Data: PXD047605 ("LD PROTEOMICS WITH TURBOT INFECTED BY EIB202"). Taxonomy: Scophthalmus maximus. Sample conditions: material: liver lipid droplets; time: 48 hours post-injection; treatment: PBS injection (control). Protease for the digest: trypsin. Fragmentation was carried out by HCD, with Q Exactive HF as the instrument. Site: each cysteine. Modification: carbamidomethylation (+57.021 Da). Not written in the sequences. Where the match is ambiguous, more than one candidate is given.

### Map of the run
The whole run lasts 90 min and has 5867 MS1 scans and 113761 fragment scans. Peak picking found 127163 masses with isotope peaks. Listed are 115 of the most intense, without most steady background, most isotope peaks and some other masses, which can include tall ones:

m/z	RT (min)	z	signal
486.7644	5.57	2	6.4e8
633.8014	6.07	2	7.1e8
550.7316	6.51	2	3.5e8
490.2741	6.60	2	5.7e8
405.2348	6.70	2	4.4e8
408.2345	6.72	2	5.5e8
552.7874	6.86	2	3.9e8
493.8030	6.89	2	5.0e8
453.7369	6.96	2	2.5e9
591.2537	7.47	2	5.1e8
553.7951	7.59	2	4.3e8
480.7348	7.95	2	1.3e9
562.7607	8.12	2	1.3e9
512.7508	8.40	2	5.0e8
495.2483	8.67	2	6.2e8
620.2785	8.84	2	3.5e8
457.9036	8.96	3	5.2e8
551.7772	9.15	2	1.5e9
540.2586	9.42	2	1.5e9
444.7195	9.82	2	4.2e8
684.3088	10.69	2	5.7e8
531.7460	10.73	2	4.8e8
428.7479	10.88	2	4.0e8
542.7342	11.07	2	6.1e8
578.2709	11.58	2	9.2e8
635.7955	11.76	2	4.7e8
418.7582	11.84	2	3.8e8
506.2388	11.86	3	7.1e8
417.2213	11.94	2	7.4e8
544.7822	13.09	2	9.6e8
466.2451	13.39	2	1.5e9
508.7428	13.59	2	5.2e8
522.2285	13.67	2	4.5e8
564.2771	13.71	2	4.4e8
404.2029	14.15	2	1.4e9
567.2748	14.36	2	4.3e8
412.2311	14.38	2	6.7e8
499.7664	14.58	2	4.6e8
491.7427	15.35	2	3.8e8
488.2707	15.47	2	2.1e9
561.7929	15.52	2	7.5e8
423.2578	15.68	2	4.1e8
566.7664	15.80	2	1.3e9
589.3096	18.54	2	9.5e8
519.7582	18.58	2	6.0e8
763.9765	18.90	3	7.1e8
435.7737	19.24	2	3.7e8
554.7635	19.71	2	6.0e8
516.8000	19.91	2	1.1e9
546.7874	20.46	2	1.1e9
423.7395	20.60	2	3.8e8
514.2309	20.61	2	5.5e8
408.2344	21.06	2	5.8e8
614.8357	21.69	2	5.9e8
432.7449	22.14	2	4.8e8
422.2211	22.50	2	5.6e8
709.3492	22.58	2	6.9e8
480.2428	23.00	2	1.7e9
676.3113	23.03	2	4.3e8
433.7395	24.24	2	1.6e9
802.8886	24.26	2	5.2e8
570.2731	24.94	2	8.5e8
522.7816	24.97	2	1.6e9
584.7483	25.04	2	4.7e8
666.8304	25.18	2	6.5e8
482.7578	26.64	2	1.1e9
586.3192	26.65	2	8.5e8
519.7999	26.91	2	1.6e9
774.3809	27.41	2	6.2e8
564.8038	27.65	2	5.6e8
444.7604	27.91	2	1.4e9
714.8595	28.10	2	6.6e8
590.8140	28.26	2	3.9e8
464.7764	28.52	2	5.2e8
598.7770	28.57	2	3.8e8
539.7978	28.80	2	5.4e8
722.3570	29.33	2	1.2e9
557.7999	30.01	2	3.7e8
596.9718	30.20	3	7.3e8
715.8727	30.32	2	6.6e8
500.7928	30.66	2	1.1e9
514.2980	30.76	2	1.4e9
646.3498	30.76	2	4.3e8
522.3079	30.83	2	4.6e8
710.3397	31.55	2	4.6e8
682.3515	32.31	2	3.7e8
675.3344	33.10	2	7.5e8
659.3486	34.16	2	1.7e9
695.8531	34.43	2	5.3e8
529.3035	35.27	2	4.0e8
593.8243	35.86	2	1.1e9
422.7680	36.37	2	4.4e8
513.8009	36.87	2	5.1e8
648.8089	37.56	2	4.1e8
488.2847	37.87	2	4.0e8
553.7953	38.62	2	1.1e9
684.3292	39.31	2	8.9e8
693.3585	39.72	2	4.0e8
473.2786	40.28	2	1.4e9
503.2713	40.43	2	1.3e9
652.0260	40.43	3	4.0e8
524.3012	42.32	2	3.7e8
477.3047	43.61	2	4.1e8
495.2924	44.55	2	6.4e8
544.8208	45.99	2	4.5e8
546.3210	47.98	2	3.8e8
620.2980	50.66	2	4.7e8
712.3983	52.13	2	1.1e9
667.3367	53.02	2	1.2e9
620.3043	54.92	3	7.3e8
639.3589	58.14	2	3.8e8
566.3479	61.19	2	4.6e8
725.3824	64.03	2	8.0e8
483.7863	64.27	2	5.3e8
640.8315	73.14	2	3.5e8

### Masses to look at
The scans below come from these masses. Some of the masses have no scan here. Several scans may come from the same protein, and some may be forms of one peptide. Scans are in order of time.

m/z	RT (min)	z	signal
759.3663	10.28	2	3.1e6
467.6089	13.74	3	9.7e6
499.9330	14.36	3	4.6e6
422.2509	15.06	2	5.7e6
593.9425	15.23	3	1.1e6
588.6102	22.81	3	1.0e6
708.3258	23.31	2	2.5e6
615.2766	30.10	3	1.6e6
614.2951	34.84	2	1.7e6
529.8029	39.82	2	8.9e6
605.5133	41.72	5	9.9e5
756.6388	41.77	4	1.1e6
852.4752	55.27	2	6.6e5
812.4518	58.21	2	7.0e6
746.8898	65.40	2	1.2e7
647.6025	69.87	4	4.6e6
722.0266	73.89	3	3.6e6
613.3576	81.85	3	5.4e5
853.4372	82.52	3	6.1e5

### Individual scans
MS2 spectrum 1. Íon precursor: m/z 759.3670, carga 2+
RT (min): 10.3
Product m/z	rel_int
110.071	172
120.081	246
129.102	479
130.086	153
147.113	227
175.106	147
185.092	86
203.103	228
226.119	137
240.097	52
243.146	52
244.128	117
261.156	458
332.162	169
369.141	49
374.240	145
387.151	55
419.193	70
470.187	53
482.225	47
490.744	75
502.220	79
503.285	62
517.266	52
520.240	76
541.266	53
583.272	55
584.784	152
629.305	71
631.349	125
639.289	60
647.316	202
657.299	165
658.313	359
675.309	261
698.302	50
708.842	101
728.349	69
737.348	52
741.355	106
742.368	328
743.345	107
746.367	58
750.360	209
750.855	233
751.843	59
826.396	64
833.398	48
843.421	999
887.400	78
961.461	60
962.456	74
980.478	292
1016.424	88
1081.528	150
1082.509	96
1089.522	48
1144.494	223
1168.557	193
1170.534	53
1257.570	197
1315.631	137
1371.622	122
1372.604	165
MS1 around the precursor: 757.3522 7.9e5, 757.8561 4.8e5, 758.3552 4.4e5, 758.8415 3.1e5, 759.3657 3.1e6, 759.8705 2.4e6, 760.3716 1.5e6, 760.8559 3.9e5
Candidate: TTFSTHPDEQLNK
ID confidence: secure
From: Phytanoyl-CoA dioxygenase domain-containing protein 1 (SMAX5B_013947, A0A2U9CHJ6)
Peaks accounted for:
imm(H) 110.071
imm(F) 120.081
y1-H2O 129.102
y1-NH3 130.086
y1 147.113
a2 175.106
b2-H2O 185.092
b2 203.103
y2-H2O 243.146
y2-NH3 244.128
y2 261.156
b3-H2O 332.162
y3 374.240
b4-H2O 419.193
PDEQ internal 470.187
y8-NH3 2+ 482.225
y8 2+ 490.744
b5-H2O 520.240
y9 2+ 541.266
PDEQL internal 583.272
y10 2+ 584.784
y5 631.349
a6 647.316
b6-H2O 657.299
y11 2+ 658.313
b6 675.309
y12 2+ 708.842
y6-H2O 728.349
y6 746.367
p-H2O 2+ 750.360
p-NH3 2+ 750.855
y7-NH3 826.396
y7 843.421
b8 887.400
y8 980.478
b9 1016.424
y9 1081.528
b10 1144.494
y10 1168.557
b11 1257.570
y11 1315.631
b12 1371.622

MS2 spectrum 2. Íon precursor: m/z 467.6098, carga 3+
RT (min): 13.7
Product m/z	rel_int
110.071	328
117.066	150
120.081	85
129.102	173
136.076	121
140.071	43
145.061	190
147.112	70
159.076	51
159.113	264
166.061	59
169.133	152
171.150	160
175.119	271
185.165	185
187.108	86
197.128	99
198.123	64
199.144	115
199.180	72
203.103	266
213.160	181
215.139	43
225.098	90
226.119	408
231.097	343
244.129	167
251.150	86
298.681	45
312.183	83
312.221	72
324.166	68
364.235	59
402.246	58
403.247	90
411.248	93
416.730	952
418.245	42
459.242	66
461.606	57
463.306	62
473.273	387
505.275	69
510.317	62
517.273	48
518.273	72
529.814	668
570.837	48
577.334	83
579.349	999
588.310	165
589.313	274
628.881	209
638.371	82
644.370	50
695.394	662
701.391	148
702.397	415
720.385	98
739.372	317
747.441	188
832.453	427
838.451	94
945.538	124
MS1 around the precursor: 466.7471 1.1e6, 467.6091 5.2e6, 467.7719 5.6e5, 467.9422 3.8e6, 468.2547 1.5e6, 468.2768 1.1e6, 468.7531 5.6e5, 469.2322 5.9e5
Candidate: GSVVLIHGQVVHR
ID confidence: secure
From: Phytanoyl-CoA dioxygenase domain-containing protein 1 (SMAX5B_013947, A0A2U9CHJ6)
Peaks accounted for:
imm(H) 110.071
a2 117.066
b2 145.061
SV-CO internal 159.113
VV-CO internal 171.150
y1 175.119
VL-CO internal 185.165
SV internal 187.108
VV internal 199.144
VL internal 213.160
b3-H2O 226.119
b3 244.129
IH internal 251.150
LIH internal 364.235
y3 411.248
y7 2+ 416.730
p-H2O 3+ 461.606
VLIH internal 463.306
y8 2+ 473.273
y4 510.317
y9 2+ 529.814
y10-NH3 2+ 570.837
y10 2+ 579.349
y11 2+ 628.881
y5 638.371
y6 695.394
y7 832.453
y8 945.538
Probable co-eluting peptide: TEIADLNR (2+), giving b2 231.097, y3 402.246, y4 517.273, y5 588.310, y6 701.391

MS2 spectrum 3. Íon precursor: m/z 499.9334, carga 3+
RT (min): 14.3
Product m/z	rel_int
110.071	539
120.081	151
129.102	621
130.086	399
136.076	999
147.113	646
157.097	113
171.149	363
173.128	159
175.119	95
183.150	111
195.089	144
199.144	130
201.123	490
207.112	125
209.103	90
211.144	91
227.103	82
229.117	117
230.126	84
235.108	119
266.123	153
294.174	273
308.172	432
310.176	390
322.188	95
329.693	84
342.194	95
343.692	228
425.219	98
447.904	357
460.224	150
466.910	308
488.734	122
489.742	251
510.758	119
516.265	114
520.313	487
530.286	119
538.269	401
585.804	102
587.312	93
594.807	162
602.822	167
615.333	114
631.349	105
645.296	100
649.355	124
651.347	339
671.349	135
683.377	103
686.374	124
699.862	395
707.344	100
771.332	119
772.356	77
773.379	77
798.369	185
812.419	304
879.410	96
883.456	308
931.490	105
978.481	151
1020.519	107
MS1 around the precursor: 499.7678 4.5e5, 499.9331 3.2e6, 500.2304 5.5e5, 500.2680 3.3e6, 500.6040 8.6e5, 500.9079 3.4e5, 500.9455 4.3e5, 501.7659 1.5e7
Candidate: VGHALHAYEPLYK
ID confidence: secure
From: Phytanoyl-CoA dioxygenase domain-containing protein 1 (SMAX5B_013947, A0A2U9CHJ6)
Peaks accounted for:
imm(H) 110.071
a2 129.102
y1-NH3 130.086
imm(Y) 136.076
y1 147.113
b2 157.097
PL-CO internal 183.150
GH internal 195.089
AY-CO internal 207.112
HA internal 209.103
PL internal 211.144
EP internal 227.103
AY internal 235.108
GHA internal 266.123
b6 2+ 308.172
y2 310.176
HAL internal 322.188
b7 2+ 343.692
b8 2+ 425.219
y11 3+ 447.904
y12 3+ 466.910
b9 2+ 489.742
y8 2+ 510.758
y4 520.313
b10 2+ 538.269
b11-H2O 2+ 585.804
b11 2+ 594.807
y10 2+ 602.822
b6 615.333
y5-H2O 631.349
y5 649.355
y11 2+ 671.349
b7 686.374
y12 2+ 699.862
y6 812.419
y7 883.456
b9 978.481
y8 1020.519

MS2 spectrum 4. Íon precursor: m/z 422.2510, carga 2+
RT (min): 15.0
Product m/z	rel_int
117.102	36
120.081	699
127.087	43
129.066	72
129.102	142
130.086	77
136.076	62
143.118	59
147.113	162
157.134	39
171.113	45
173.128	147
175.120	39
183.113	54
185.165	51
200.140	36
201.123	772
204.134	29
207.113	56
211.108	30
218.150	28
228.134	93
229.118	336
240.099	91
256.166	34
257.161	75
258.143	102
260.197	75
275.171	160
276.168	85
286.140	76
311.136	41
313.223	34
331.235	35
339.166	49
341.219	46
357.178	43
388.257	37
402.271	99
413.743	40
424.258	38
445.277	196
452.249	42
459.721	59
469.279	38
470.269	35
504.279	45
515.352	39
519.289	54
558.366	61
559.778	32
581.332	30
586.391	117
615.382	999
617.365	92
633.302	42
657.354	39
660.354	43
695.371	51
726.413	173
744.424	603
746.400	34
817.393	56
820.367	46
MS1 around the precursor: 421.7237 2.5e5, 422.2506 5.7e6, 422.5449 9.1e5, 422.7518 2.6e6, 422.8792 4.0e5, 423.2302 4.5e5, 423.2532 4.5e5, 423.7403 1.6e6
Candidate: VEGLGLQK
ID confidence: secure
From: Protein-glutamine gamma-glutamyltransferase K (F2P81_000994, A0A6A4TXZ9)
Peaks accounted for:
y1-H2O 129.102
y1-NH3 130.086
GL-CO internal 143.118
y1 147.113
GL internal 171.113
a2 201.123
b2-H2O 211.108
GLG internal 228.134
b2 229.118
y2-H2O 257.161
a3 258.143
y2 275.171
b3 286.140
GLGL internal 341.219
EGLG internal 357.178
y3 388.257
y4 445.277
y5 558.366
y6 615.382
y7-H2O 726.413
y7 744.424

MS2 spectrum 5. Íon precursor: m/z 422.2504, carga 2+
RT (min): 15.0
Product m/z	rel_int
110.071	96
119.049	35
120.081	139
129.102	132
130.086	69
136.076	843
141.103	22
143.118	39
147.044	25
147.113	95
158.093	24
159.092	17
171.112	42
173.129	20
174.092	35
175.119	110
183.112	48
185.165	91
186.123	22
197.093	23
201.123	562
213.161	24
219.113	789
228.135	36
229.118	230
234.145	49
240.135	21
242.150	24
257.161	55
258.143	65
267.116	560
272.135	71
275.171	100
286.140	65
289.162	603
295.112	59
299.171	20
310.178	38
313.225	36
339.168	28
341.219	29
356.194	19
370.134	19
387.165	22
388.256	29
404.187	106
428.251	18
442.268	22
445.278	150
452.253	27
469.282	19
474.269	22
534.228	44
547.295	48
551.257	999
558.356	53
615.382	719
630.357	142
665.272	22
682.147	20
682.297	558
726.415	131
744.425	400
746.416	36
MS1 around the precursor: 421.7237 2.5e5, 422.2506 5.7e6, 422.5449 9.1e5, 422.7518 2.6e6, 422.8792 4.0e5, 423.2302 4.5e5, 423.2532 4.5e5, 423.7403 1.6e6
Same precursor as scan 4 and at about the same time. Shared peaks include that scan's b3, y1, y2, y3, y4, y5, y6 and y7.
Candidate: VEGLGLQK
ID confidence: secure
From: Protein-glutamine gamma-glutamyltransferase K (F2P81_000994, A0A6A4TXZ9)
Peaks accounted for:
y1-H2O 129.102
y1-NH3 130.086
y1 147.113
a2 201.123
GLG internal 228.135
b2 229.118
y2-H2O 257.161
a3 258.143
y2 275.171
b3 286.140
GLQ internal 299.171
GLGL internal 341.219
y3 388.256
y4-NH3 428.251
y4 445.278
y5 558.356
y6 615.382
y7-H2O 726.415
y7 744.425

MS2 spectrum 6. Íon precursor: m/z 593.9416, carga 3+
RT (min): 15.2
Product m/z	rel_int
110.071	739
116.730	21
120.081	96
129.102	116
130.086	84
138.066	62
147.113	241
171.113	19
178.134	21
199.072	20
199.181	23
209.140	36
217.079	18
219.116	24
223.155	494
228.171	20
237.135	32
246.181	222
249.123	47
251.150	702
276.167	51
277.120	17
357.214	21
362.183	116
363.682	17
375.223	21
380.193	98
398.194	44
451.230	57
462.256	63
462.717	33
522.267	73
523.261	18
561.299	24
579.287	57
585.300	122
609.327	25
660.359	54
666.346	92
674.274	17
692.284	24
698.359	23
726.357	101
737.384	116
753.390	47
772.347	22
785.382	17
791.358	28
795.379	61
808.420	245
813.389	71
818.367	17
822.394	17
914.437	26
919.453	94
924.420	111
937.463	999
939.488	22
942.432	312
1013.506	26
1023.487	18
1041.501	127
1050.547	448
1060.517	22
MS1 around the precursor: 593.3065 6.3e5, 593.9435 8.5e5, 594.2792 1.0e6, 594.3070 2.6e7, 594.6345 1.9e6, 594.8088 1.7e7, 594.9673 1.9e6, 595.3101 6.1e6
Candidate: HVYTFHIM(ox)ESQDTR
ID confidence: uncertain
From: Phytanoyl-CoA dioxygenase domain-containing protein 1 (SMAX5B_013947, A0A2U9CHJ6), if the peptide is right
Peaks accounted for:
imm(H) 110.071
imm(F) 120.081
a2 209.140
b2 237.135
y2 276.167
y12 2+ 772.347
b6 785.382
y7-CH4SO 818.367
Probable co-eluting peptide: HLEAAGFSEVK (2+), giving y1 147.113, y2 246.181, b2 251.150, y3 375.223, b3 380.193, b4 451.230, y4 462.256, b5 522.267, b6 579.287, y5 609.327, y6 666.346, b7 726.357, y7 737.384, y8 808.420, b8 813.389, y9 937.463, b9 942.432, b10 1041.501, y10 1050.547

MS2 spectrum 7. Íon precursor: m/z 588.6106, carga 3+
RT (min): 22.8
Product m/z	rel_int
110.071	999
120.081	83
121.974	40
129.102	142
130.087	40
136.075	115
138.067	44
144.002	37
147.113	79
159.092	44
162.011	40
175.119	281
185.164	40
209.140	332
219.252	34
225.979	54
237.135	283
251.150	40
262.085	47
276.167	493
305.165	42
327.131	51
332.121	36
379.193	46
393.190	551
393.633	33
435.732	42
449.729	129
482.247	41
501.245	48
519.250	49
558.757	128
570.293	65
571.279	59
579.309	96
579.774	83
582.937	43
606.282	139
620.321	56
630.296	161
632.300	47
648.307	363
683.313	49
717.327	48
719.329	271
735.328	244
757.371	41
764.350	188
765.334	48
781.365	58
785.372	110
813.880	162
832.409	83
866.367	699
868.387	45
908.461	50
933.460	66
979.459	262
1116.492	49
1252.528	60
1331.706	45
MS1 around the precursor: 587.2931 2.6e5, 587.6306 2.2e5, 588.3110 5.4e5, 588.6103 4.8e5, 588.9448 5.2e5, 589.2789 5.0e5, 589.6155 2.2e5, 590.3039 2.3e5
Candidate: HVYTFHIMESQDTR
ID confidence: secure
From: Phytanoyl-CoA dioxygenase domain-containing protein 1 (SMAX5B_013947, A0A2U9CHJ6)
Peaks accounted for:
imm(H) 110.071
imm(F) 120.081
imm(Y) 136.075
y1 175.119
a2 209.140
b2 237.135
HI internal 251.150
y2 276.167
b6 2+ 393.190
b7 2+ 449.729
b4 501.245
y4 519.250
y9 2+ 558.757
b9 2+ 579.774
p-NH3 3+ 582.937
y5 606.282
a5 620.321
b5-H2O 630.296
y10 2+ 632.300
b5 648.307
y6 735.328
y12 2+ 764.350
b6 785.372
y13 2+ 813.880
y7 866.367
y8 979.459

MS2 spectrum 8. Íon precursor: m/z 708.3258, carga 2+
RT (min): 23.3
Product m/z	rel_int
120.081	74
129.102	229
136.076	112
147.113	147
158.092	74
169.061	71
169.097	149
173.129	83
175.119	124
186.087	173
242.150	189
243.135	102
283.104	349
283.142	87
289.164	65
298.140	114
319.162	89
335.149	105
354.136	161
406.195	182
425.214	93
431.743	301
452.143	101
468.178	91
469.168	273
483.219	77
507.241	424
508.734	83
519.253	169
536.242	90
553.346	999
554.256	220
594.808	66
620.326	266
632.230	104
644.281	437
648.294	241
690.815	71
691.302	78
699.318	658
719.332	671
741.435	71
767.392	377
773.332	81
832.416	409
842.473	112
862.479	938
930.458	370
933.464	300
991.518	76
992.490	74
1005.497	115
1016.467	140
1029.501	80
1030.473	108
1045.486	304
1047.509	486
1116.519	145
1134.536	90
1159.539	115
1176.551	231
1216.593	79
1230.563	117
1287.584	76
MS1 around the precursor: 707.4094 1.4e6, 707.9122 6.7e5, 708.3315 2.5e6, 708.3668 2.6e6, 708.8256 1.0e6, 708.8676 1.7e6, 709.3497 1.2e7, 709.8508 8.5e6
Candidate: QGNADYFITSGDK
ID confidence: secure
From: Phytanoyl-CoA dioxygenase domain-containing protein 1 (SMAX5B_013947, A0A2U9CHJ6)
Peaks accounted for:
imm(F) 120.081
y1-H2O 129.102
imm(Y) 136.076
y1 147.113
a2 158.092
b2-NH3 169.061
b2 186.087
b3-NH3 283.104
y3 319.162
y4 406.195
b5-NH3 469.168
y5 507.241
y6 620.326
b6-NH3 632.230
p-H2O 2+ 699.318
y7 767.392
y8 930.458
y9 1045.486
y10 1116.519
y11 1230.563
y12 1287.584

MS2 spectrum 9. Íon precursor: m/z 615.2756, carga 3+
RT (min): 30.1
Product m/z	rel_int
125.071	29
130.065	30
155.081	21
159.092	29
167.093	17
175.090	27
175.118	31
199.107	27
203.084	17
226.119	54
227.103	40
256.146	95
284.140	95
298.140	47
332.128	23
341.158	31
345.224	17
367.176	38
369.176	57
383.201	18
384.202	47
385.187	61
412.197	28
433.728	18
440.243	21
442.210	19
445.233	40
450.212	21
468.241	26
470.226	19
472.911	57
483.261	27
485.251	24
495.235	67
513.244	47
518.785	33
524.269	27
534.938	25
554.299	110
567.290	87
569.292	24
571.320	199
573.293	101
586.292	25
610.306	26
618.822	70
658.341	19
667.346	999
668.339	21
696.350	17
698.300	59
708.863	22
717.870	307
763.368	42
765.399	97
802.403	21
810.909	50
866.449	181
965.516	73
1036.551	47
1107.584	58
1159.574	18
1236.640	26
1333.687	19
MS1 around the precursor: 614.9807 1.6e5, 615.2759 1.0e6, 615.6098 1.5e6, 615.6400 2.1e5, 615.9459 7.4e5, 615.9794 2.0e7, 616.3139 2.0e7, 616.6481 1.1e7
Candidate: MAEIVEQMDVPEHCR
ID confidence: probable
From: Phytanoyl-CoA dioxygenase domain-containing protein 1 (SMAX5B_013947, A0A2U9CHJ6)
Peaks accounted for:
a2 175.090
y1 175.118
b2 203.084
b3 332.128
y5 698.300

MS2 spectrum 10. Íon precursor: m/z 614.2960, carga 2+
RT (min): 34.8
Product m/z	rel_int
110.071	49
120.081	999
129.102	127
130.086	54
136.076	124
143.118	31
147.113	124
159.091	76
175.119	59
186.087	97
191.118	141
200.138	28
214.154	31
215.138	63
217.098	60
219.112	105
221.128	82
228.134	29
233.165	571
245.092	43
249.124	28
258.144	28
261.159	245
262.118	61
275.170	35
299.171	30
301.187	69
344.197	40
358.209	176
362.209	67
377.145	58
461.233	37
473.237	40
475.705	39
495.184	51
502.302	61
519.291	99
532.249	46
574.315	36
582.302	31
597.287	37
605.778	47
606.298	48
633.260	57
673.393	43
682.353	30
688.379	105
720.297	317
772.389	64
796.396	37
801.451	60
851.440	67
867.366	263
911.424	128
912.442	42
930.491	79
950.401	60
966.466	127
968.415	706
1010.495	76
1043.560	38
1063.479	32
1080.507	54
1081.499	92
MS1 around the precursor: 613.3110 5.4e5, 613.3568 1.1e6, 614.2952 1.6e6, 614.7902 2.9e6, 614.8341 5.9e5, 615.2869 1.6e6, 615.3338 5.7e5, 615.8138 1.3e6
Candidate: FNDYWNLQK
ID confidence: secure
From: Cleft lip and palate transmembrane protein 1 (F2P81_017137, A0A6A4S5B7)
Peaks accounted for:
imm(F) 120.081
y1-H2O 129.102
y1-NH3 130.086
imm(Y) 136.076
y1 147.113
imm(W) 159.091
b2-NH3 245.092
y2-NH3 258.144
b2 262.118
y2 275.170
b3 377.145
y4 502.302
y8-NH3 2+ 532.249
p-NH3 2+ 605.778
y5 688.379
y6 851.440
y7 966.466
y8 1080.507

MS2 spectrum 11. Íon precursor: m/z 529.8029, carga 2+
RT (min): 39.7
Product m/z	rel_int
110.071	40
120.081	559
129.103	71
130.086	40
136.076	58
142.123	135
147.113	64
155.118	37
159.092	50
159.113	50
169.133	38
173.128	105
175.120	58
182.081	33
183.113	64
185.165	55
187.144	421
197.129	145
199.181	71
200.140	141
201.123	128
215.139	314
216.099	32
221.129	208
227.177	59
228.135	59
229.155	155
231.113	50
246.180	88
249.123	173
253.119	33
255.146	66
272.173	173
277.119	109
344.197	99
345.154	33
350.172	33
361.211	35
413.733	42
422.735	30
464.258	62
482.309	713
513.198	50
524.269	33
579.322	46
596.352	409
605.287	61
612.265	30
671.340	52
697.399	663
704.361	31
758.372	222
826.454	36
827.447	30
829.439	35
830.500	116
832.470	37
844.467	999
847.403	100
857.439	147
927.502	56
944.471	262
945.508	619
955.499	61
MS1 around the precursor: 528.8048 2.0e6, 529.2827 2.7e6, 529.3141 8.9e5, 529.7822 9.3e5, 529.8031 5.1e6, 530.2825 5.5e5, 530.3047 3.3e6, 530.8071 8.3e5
Candidate: ITFTNPLPR
ID confidence: secure
From: Protein-glutamine gamma-glutamyltransferase K (F2P81_000994, A0A6A4TXZ9)
Peaks accounted for:
imm(F) 120.081
y1 175.120
a2 187.144
b2-H2O 197.129
b2 215.139
TN internal 216.099
TF-CO internal 221.129
TF-H2O internal 231.113
TF internal 249.123
y2-NH3 255.146
y2 272.173
b3-H2O 344.197
TFT internal 350.172
y7-H2O 2+ 413.733
y7 2+ 422.735
y8-H2O 2+ 464.258
y4 482.309
y5-NH3 579.322
y5 596.352
y6 697.399
y7-H2O 826.454
y7-NH3 827.447
y7 844.467
y8-H2O 927.502
y8 945.508
Probable co-eluting peptide: ISVSFYDVK (2+), giving y1 147.113, b2 201.123, y2 246.180, y3 361.211, y4 524.269, y5 671.340, y6 758.372, y7 857.439, y8 944.471

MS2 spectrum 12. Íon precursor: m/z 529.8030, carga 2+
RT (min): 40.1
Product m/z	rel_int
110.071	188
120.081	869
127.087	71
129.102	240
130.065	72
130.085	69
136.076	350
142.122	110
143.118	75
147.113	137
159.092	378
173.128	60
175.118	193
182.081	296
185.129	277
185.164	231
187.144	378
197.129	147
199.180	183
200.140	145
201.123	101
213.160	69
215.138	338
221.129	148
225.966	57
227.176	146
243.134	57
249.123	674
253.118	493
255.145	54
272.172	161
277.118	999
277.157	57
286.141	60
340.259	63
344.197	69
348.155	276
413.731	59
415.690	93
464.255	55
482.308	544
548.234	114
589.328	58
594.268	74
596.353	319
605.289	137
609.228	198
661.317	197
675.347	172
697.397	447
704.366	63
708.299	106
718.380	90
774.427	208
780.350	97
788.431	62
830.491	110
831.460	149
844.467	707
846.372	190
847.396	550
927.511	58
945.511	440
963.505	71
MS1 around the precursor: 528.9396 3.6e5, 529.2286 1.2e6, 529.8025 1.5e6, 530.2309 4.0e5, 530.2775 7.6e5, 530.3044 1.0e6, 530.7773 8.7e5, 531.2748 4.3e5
Same precursor as scan 11 and at about the same time. Shared peaks include that scan's b2, y1, y2, y4, y5, y6, y7 and y8.
Candidate: ITFTNPLPR
ID confidence: secure
From: Protein-glutamine gamma-glutamyltransferase K (F2P81_000994, A0A6A4TXZ9)
Peaks accounted for:
imm(F) 120.081
y1 175.118
a2 187.144
b2-H2O 197.129
b2 215.138
y2-NH3 255.145
y2 272.172
b3-H2O 344.197
y7-H2O 2+ 413.731
y8-H2O 2+ 464.255
y4 482.308
y5 596.353
y6 697.397
y7 844.467
y8-H2O 927.511
y8 945.511

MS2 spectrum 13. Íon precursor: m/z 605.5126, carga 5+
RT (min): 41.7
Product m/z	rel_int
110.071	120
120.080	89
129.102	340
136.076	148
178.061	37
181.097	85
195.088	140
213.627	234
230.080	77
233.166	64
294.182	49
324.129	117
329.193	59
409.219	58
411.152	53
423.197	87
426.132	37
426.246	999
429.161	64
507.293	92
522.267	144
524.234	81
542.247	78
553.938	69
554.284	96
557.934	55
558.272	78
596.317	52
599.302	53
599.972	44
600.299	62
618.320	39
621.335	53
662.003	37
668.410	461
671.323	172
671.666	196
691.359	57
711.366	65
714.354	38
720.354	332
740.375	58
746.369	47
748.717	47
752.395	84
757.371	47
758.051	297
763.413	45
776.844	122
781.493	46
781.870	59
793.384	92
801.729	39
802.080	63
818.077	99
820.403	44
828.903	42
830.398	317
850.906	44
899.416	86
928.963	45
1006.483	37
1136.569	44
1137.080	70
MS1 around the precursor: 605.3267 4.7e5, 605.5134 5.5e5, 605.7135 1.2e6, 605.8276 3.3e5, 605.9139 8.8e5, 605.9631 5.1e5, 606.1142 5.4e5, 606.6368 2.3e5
Candidate: GHEVVVGDVGGHSTVTLTEHFIPTQPGPR
ID confidence: probable
From: Protein-glutamine gamma-glutamyltransferase K (F2P81_000994, A0A6A4TXZ9)
Peaks accounted for:
imm(H) 110.071
imm(F) 120.080
b2 195.088
y4 2+ 213.627
b3 324.129
y3 329.193
y4-NH3 409.219
b4 423.197
y4 426.246
b5 522.267
b6 621.335
b20 3+ 671.323
y20 3+ 711.366
b21 3+ 720.354
y7 752.395
b16-H2O 2+ 757.371
b22 3+ 758.051
b8 793.384
y23 3+ 801.729
b19-H2O 2+ 928.963
b11 1006.483
b22 2+ 1136.569
b22 2+ M+1 1137.080
Probable co-eluting peptide: DPDTLPVSPLR (2+), giving b4 429.161, b5 542.247, y6 668.410, y7 781.493

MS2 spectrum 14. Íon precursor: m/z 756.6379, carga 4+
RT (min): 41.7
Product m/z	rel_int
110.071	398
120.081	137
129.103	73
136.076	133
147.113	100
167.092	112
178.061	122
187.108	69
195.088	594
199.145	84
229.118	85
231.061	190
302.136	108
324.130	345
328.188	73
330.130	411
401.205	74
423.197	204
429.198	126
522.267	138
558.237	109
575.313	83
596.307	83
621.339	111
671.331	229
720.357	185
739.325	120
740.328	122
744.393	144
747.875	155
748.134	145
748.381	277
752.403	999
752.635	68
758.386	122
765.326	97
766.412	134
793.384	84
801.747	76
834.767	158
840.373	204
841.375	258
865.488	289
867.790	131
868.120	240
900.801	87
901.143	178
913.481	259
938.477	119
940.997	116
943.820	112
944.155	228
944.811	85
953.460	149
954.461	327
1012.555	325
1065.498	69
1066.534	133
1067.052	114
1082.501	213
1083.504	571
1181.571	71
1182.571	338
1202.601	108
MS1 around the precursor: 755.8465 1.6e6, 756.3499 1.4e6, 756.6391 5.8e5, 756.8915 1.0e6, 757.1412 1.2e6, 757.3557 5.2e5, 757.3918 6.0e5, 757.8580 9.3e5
The same neutral mass as scan 13, at another charge and at about the same time. The peaks in common include scan 13's b4, b5, b6, b8, b20 3+, b21 3+, y7 and y23 3+.
Candidate: GHEVVVGDVGGHSTVTLTEHFIPTQPGPR
ID confidence: probable
From: Protein-glutamine gamma-glutamyltransferase K (F2P81_000994, A0A6A4TXZ9)
Peaks accounted for:
imm(H) 110.071
imm(F) 120.081
a2 167.092
b2 195.088
VV internal 199.145
EV internal 229.118
b3 324.130
EVV internal 328.188
b4 423.197
b5 522.267
y10 2+ 575.313
b6 621.339
b20 3+ 671.331
b21 3+ 720.357
y21 3+ 744.393
y7 752.403
b8 793.384
y23 3+ 801.747
y24 3+ 834.767
y8 865.488
y25 3+ 867.790
y25 3+ M+1 868.120
y26 3+ 900.801
y26 3+ M+1 901.143
y17 2+ 940.997
y27 3+ 943.820
y27 3+ M+1 944.155
y9 1012.555
y20 2+ 1066.534

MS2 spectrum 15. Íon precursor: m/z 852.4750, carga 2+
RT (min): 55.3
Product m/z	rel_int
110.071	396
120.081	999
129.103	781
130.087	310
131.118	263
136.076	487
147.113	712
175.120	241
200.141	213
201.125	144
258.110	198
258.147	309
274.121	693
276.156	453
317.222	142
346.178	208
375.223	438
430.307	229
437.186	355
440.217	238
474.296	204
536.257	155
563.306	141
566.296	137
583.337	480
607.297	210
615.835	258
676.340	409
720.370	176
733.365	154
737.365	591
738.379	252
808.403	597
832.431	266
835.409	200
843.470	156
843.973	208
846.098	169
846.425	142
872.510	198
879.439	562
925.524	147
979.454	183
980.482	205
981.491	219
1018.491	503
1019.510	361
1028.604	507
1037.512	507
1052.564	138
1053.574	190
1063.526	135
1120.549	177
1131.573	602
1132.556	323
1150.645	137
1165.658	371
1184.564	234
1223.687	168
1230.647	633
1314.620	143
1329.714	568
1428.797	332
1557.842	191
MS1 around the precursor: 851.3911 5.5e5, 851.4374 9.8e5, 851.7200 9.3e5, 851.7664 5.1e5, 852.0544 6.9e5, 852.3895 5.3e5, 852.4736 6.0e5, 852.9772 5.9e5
Candidate: (pyro)-QLSQVHGVADIVVVEK
ID confidence: probable
From: Protein-glutamine gamma-glutamyltransferase K (F2P81_000994, A0A6A4TXZ9)
Peaks accounted for:
imm(H) 110.071
y1-H2O 129.103
y1-NH3 130.087
y1 147.113
LS internal 201.125
y2-H2O 258.147
y2 276.156
y3 375.223
b4 440.217
y4 474.296
b11 2+ 566.296
y11 2+ 583.337
b12 2+ 615.835
b6 676.340
b7 733.365
b8 832.431
p-H2O 2+ 843.470
p-NH3 2+ 843.973
y8 872.510
b10 1018.491
y10 1028.604
b11 1131.573
y11 1165.658
b12 1230.647
b13 1329.714
b14 1428.797
b15 1557.842

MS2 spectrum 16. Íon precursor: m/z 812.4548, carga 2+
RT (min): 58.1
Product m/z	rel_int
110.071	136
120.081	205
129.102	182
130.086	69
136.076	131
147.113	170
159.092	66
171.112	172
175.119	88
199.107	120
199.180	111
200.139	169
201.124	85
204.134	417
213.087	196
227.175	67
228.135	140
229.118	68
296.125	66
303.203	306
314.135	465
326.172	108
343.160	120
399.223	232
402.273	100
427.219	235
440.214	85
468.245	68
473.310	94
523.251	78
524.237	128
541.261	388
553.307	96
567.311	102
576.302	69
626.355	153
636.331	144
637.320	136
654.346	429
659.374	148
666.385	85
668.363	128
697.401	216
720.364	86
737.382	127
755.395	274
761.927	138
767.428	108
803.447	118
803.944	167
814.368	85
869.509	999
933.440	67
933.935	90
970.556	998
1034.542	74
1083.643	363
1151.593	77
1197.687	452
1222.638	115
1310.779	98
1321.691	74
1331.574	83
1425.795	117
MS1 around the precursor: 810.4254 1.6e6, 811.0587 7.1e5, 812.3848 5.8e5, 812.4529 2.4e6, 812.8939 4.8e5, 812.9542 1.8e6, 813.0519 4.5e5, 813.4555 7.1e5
Candidate: TPDLNITPLGEAVVGK
ID confidence: secure
From: Protein-glutamine gamma-glutamyltransferase K (F2P81_000994, A0A6A4TXZ9)
Peaks accounted for:
y1-H2O 129.102
y1-NH3 130.086
y1 147.113
a2 171.112
b2 199.107
LN-CO internal 200.139
DL-CO internal 201.124
y2 204.134
PD internal 213.087
LN internal 228.135
DL internal 229.118
b3-H2O 296.125
y3 303.203
b3 314.135
PDL internal 326.172
DLN internal 343.160
a4 399.223
y4 402.273
b4 427.219
PDLN internal 440.214
PLGEA internal 468.245
y5 473.310
b5-H2O 523.251
b5-NH3 524.237
b5 541.261
PLGEAV internal 567.311
a6 626.355
b6-H2O 636.331
b6-NH3 637.320
b6 654.346
y7 659.374
b7-H2O 737.382
b7 755.395
y15 2+ 761.927
p-H2O 2+ 803.447
p-NH3 2+ 803.944
y9 869.509
y10 970.556
y11 1083.643
b11 1151.593
y12 1197.687
b12 1222.638
y13 1310.779
b13 1321.691
y14 1425.795

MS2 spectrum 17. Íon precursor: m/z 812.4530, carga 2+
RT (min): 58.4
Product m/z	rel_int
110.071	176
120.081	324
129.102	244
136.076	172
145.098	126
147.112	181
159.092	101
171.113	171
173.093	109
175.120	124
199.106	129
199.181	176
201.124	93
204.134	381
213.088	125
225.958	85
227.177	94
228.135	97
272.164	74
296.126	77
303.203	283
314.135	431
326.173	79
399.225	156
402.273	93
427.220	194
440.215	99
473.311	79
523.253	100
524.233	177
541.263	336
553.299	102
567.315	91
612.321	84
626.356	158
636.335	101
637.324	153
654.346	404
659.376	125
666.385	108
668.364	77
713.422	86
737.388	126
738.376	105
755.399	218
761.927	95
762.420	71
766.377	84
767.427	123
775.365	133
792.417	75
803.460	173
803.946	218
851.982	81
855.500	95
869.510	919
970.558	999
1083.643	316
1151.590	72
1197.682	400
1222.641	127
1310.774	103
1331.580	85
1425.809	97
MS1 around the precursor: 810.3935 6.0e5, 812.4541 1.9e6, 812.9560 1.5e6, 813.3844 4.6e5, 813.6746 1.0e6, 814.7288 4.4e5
Same precursor as scan 16 and at about the same time. Shared peaks include scan 16's y7, y9, y10, y11, y12, y13, y14 and y15 2+.
Candidate: TPDLNITPLGEAVVGK
ID confidence: secure
From: Protein-glutamine gamma-glutamyltransferase K (F2P81_000994, A0A6A4TXZ9)
Peaks accounted for:
y1-H2O 129.102
y1 147.112
a2 171.113
b2 199.106
y2 204.134
PD internal 213.088
LN internal 228.135
b3-H2O 296.126
y3 303.203
b3 314.135
PDL internal 326.173
a4 399.225
y4 402.273
b4 427.220
PDLN internal 440.215
y5 473.311
b5-H2O 523.253
b5-NH3 524.233
b5 541.263
PDLNI internal 553.299
PLGEAV internal 567.315
a6 626.356
b6-H2O 636.335
b6-NH3 637.324
b6 654.346
y7 659.376
b7-H2O 737.388
b7-NH3 738.376
b7 755.399
y15 2+ 761.927
p-H2O 2+ 803.460
p-NH3 2+ 803.946
y9 869.510
y10 970.558
y11 1083.643
b11 1151.590
y12 1197.682
b12 1222.641
y13 1310.774
y14 1425.809

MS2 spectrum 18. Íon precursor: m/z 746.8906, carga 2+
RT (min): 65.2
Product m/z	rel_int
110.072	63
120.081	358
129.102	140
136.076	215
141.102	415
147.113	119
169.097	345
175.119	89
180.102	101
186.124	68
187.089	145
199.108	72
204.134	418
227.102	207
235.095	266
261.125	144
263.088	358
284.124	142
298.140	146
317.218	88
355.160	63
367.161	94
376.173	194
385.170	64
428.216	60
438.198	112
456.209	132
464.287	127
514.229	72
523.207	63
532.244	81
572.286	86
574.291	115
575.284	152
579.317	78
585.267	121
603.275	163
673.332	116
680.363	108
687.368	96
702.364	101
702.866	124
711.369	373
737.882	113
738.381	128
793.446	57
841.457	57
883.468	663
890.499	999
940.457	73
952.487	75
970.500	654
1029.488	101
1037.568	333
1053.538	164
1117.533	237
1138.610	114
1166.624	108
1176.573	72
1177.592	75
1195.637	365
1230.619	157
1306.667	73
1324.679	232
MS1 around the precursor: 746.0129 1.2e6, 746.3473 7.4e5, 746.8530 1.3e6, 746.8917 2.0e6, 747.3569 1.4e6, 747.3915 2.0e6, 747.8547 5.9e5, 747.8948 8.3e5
Candidate: APEGTFPLTDFIGK
ID confidence: secure
From: Phytanoyl-CoA dioxygenase domain-containing protein 1 (SMAX5B_013947, A0A2U9CHJ6)
Peaks accounted for:
imm(F) 120.081
y1-H2O 129.102
a2 141.102
y1 147.113
b2 169.097
y2-H2O 186.124
PE-CO internal 199.108
y2 204.134
PE internal 227.102
PEG internal 284.124
b3 298.140
y3 317.218
b4 355.160
PEGT internal 385.170
a5 428.216
b5-H2O 438.198
b5 456.209
y4 464.287
PEGTF internal 532.244
PLTDF internal 574.291
a6 575.284
y5 579.317
b6-H2O 585.267
b6 603.275
y6 680.363
PLTDFI internal 687.368
y13-H2O 2+ 702.364
y13-H2O 2+ M+1 702.866
y13 2+ 711.369
p-H2O 2+ 737.882
p-NH3 2+ 738.381
y7 793.446
y8 890.499
b10 1029.488
y9 1037.568
y10 1138.610
y11 1195.637
y12-H2O 1306.667
y12 1324.679
Probable co-eluting peptide: MMLM(ox)SPLTSYFR (2+), giving y1 175.119, b2 263.088, b3 376.173, b4 523.207, y4 572.286, y5 673.332, y7 883.468, y8 970.500, y9 1117.533, y10 1230.619

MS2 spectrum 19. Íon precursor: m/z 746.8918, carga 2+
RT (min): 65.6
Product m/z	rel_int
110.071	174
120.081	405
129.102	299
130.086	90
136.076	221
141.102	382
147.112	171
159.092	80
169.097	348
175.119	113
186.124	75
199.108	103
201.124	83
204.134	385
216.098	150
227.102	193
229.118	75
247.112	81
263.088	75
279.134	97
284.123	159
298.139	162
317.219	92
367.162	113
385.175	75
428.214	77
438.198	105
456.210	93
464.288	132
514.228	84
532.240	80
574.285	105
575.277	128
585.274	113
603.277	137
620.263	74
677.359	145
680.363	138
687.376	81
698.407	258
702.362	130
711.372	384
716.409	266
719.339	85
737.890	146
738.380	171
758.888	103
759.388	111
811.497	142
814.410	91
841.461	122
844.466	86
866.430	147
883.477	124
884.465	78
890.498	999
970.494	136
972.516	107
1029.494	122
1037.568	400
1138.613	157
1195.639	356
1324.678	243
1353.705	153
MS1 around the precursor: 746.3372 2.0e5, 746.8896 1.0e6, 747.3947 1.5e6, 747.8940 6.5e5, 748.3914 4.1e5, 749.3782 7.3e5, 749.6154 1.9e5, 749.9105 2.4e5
Same precursor as scan 18 and at about the same time. Shared peaks include that scan's y4, y6, y8, y9, y10, y11, y12 and y13 2+.
Candidate: APEGTFPLTDFIGK
ID confidence: secure
From: Phytanoyl-CoA dioxygenase domain-containing protein 1 (SMAX5B_013947, A0A2U9CHJ6)
Peaks accounted for:
imm(F) 120.081
y1-H2O 129.102
y1-NH3 130.086
a2 141.102
y1 147.112
b2 169.097
y2-H2O 186.124
PE-CO internal 199.108
y2 204.134
PE internal 227.102
PEG internal 284.123
b3 298.139
y3 317.219
PEGT internal 385.175
a5 428.214
b5-H2O 438.198
b5 456.210
y4 464.288
PEGTF internal 532.240
PLTDF internal 574.285
b6-H2O 585.274
b6 603.277
y6 680.363
PLTDFI internal 687.376
y13-H2O 2+ 702.362
y13 2+ 711.372
p-H2O 2+ 737.890
p-NH3 2+ 738.380
y8 890.498
b10 1029.494
y9 1037.568
y10 1138.613
y11 1195.639
y12 1324.678

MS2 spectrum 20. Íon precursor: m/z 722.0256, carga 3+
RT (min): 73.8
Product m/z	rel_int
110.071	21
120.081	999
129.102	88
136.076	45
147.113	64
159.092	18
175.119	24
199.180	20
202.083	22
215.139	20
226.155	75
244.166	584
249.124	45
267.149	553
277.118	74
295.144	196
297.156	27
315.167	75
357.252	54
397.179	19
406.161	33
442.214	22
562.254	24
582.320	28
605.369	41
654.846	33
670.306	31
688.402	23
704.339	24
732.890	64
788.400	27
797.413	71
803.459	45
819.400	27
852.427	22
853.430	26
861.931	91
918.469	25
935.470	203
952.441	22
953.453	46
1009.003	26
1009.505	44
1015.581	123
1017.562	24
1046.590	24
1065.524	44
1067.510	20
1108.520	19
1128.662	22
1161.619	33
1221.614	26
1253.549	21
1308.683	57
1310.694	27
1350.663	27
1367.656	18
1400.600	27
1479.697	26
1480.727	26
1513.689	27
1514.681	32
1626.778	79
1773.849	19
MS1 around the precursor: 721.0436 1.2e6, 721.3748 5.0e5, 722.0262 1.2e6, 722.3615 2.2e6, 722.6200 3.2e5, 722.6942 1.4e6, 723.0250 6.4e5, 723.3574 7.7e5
Candidate: FFFEEGVFDDKGEFIIPK
ID confidence: secure
From: Phytanoyl-CoA dioxygenase domain-containing protein 1 (SMAX5B_013947, A0A2U9CHJ6)
Peaks accounted for:
imm(F) 120.081
y1-H2O 129.102
y1 147.113
y2-H2O 226.155
y2 244.166
FE-CO internal 249.124
a2 267.149
FE internal 277.118
b2 295.144
KGE-H2O internal 297.156
KGE internal 315.167
y3 357.252
FEE internal 406.161
b3 442.214
y11 2+ 654.846
y13 2+ 732.890
y14-H2O 2+ 788.400
y14 2+ 797.413
y7 803.459
y15-NH3 2+ 853.430
y15 2+ 861.931
y16 2+ 935.470
b16-NH3 2+ 952.441
y17 2+ 1009.003
y17 2+ M+1 1009.505
y9 1046.590
y10 1161.619
y11 1308.683

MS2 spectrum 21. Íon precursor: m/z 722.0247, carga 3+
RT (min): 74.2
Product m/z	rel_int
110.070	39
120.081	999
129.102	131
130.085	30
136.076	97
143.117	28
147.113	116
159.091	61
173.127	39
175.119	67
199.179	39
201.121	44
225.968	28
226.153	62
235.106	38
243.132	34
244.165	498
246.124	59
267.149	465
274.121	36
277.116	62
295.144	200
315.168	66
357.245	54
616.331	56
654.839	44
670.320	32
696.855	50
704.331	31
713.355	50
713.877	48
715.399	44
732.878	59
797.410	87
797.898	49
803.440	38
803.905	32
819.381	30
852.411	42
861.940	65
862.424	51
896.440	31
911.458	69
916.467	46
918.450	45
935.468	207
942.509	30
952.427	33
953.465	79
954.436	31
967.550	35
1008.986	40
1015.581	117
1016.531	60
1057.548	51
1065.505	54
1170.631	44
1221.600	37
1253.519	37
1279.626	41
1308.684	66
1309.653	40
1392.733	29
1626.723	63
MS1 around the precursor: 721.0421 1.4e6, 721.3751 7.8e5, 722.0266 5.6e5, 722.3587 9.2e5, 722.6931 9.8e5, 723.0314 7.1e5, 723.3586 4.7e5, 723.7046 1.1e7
Same precursor as scan 20 and at about the same time. Recurring here: that scan's y1, y2, y3, y11, y11 2+, y14 2+, y15 2+ and y16 2+.
Candidate: FFFEEGVFDDKGEFIIPK
ID confidence: secure
From: Phytanoyl-CoA dioxygenase domain-containing protein 1 (SMAX5B_013947, A0A2U9CHJ6)
Peaks accounted for:
imm(F) 120.081
y1-H2O 129.102
y1-NH3 130.085
y1 147.113
y2-H2O 226.153
y2 244.165
a2 267.149
FE internal 277.116
b2 295.144
KGE internal 315.168
y3 357.245
y11 2+ 654.839
y14 2+ 797.410
y15 2+ 861.940
y16 2+ 935.468
y11 1308.684

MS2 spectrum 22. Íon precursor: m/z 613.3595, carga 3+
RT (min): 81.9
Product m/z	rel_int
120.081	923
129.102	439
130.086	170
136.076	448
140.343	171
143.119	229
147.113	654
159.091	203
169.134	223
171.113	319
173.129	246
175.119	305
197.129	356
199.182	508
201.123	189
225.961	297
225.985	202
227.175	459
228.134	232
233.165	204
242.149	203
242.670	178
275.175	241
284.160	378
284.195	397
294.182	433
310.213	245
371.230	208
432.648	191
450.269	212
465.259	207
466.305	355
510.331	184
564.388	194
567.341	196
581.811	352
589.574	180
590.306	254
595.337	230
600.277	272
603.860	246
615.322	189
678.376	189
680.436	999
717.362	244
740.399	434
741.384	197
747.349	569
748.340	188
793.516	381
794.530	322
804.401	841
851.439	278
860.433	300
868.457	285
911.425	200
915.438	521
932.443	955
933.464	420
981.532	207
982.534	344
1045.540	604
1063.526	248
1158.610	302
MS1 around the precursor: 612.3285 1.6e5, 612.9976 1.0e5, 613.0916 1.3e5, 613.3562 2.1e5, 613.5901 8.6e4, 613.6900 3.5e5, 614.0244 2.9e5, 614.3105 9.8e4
Candidate: LGLLSPVILQSM(ox)YIFK
ID confidence: probable
From: Phytanoyl-CoA dioxygenase domain-containing protein 1 (SMAX5B_013947, A0A2U9CHJ6)
Peaks accounted for:
imm(F) 120.081
y1-H2O 129.102
y1-NH3 130.086
imm(Y) 136.076
a2 143.119
y1 147.113
PV-CO internal 169.134
b2 171.113
LS-CO internal 173.129
PV internal 197.129
LL-CO internal 199.182
LS internal 201.123
LL internal 227.175
LQ internal 242.149
SPV internal 284.160
b3 284.195
y2 294.182
PVI internal 310.213
GLLS internal 371.230
b5-H2O 466.305
b7 680.436
y5 717.362
y6-CH4SO 740.399
b8 793.516
y6 804.401
y7-CH4SO 868.457
y7-NH3 915.438
y7 932.443
y8 1045.540
y9 1158.610

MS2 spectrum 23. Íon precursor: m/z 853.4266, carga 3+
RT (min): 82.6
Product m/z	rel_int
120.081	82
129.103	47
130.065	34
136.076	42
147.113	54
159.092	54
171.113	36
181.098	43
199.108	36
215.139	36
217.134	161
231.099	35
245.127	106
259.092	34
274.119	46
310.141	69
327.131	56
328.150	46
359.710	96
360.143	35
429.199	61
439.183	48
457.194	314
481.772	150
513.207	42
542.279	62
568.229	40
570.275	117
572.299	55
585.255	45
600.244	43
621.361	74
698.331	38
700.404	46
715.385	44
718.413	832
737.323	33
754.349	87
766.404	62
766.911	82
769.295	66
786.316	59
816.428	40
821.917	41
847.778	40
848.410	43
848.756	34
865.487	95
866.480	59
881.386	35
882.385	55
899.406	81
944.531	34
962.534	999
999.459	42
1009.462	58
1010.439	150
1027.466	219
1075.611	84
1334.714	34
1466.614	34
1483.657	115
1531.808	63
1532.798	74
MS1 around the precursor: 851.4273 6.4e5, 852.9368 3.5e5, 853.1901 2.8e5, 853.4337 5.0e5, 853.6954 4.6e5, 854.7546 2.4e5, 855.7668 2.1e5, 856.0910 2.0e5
Candidate: WSPDNWLQPTEELPFPPLYTK
ID confidence: secure
From: Phytanoyl-CoA dioxygenase domain-containing protein 1 (SMAX5B_013947, A0A2U9CHJ6)
Peaks accounted for:
imm(F) 120.081
y1-H2O 129.103
imm(Y) 136.076
y1 147.113
imm(W) 159.092
PT-CO internal 171.113
PT-H2O internal 181.098
PT internal 199.108
PF-CO internal 217.134
TE internal 231.099
PF internal 245.127
EE internal 259.092
b2 274.119
PTE-H2O internal 310.141
PDN internal 327.131
PTE internal 328.150
y6 2+ 359.710
TEE internal 360.143
PTEE internal 457.194
y8 2+ 481.772
PDNW internal 513.207
PTEEL internal 570.275
b5 600.244
y5 621.361
y6-H2O 700.404
PFPPLY internal 715.385
y6 718.413
PDNWLQ internal 754.349
y13 2+ 766.404
y13 2+ M+1 766.911
b6-NH3 769.295
b6 786.316
y14-NH3 2+ 821.917
y7 865.487
b7-H2O 881.386
b7-NH3 882.385
b7 899.406
y8-H2O 944.531
y8 962.534
b8-H2O 1009.462
b8-NH3 1010.439
b8 1027.466
y9 1075.611
b12-NH3 1466.614
b12 1483.657
y13 1531.808

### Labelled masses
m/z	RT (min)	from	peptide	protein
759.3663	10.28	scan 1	TTFSTHPDEQLNK	Phytanoyl-CoA dioxygenase domain-containing protein 1 (A0A2U9CHJ6)
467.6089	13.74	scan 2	GSVVLIHGQVVHR	Phytanoyl-CoA dioxygenase domain-containing protein 1 (A0A2U9CHJ6)
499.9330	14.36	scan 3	VGHALHAYEPLYK	Phytanoyl-CoA dioxygenase domain-containing protein 1 (A0A2U9CHJ6)
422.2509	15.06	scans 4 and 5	VEGLGLQK	Protein-glutamine gamma-glutamyltransferase K (A0A6A4TXZ9)
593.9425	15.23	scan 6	HVYTFHIM(ox)ESQDTR (uncertain)	Phytanoyl-CoA dioxygenase domain-containing protein 1 (A0A2U9CHJ6), if the peptide is right
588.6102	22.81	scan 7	HVYTFHIMESQDTR	Phytanoyl-CoA dioxygenase domain-containing protein 1 (A0A2U9CHJ6)
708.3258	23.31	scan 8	QGNADYFITSGDK	Phytanoyl-CoA dioxygenase domain-containing protein 1 (A0A2U9CHJ6)
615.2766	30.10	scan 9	MAEIVEQMDVPEHCR	Phytanoyl-CoA dioxygenase domain-containing protein 1 (A0A2U9CHJ6)
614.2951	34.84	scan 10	FNDYWNLQK	Cleft lip and palate transmembrane protein 1 (A0A6A4S5B7)
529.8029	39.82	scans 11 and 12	ITFTNPLPR	Protein-glutamine gamma-glutamyltransferase K (A0A6A4TXZ9)
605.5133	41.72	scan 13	GHEVVVGDVGGHSTVTLTEHFIPTQPGPR	Protein-glutamine gamma-glutamyltransferase K (A0A6A4TXZ9)
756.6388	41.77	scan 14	GHEVVVGDVGGHSTVTLTEHFIPTQPGPR	Protein-glutamine gamma-glutamyltransferase K (A0A6A4TXZ9)
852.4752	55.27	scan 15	(pyro)-QLSQVHGVADIVVVEK	Protein-glutamine gamma-glutamyltransferase K (A0A6A4TXZ9)
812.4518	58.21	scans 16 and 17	TPDLNITPLGEAVVGK	Protein-glutamine gamma-glutamyltransferase K (A0A6A4TXZ9)
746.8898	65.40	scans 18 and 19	APEGTFPLTDFIGK	Phytanoyl-CoA dioxygenase domain-containing protein 1 (A0A2U9CHJ6)
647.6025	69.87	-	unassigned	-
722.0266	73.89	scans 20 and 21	FFFEEGVFDDKGEFIIPK	Phytanoyl-CoA dioxygenase domain-containing protein 1 (A0A2U9CHJ6)
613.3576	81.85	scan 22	LGLLSPVILQSM(ox)YIFK	Phytanoyl-CoA dioxygenase domain-containing protein 1 (A0A2U9CHJ6)
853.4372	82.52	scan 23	WSPDNWLQPTEELPFPPLYTK	Phytanoyl-CoA dioxygenase domain-containing protein 1 (A0A2U9CHJ6)

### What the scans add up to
- Scans 1, 2, 3, 7, 8, 9, 18, 19, 20, 21, 22 and 23: 10 peptides of Phytanoyl-CoA dioxygenase domain-containing protein 1 (SMAX5B_013947, A0A2U9CHJ6). These scans cover residues 36-76, 79-96, 103-115, 130-145, 205-218, 235-247 and 258-292 of its 292 residues. Scan 6 may belong here too.
- Scans 4, 5, 11, 12, 13, 14, 15, 16 and 17: 5 peptides of Protein-glutamine gamma-glutamyltransferase K (F2P81_000994, A0A6A4TXZ9). These scans cover residues 691-706, 712-720, 729-765 and 775-790 of its 790 residues.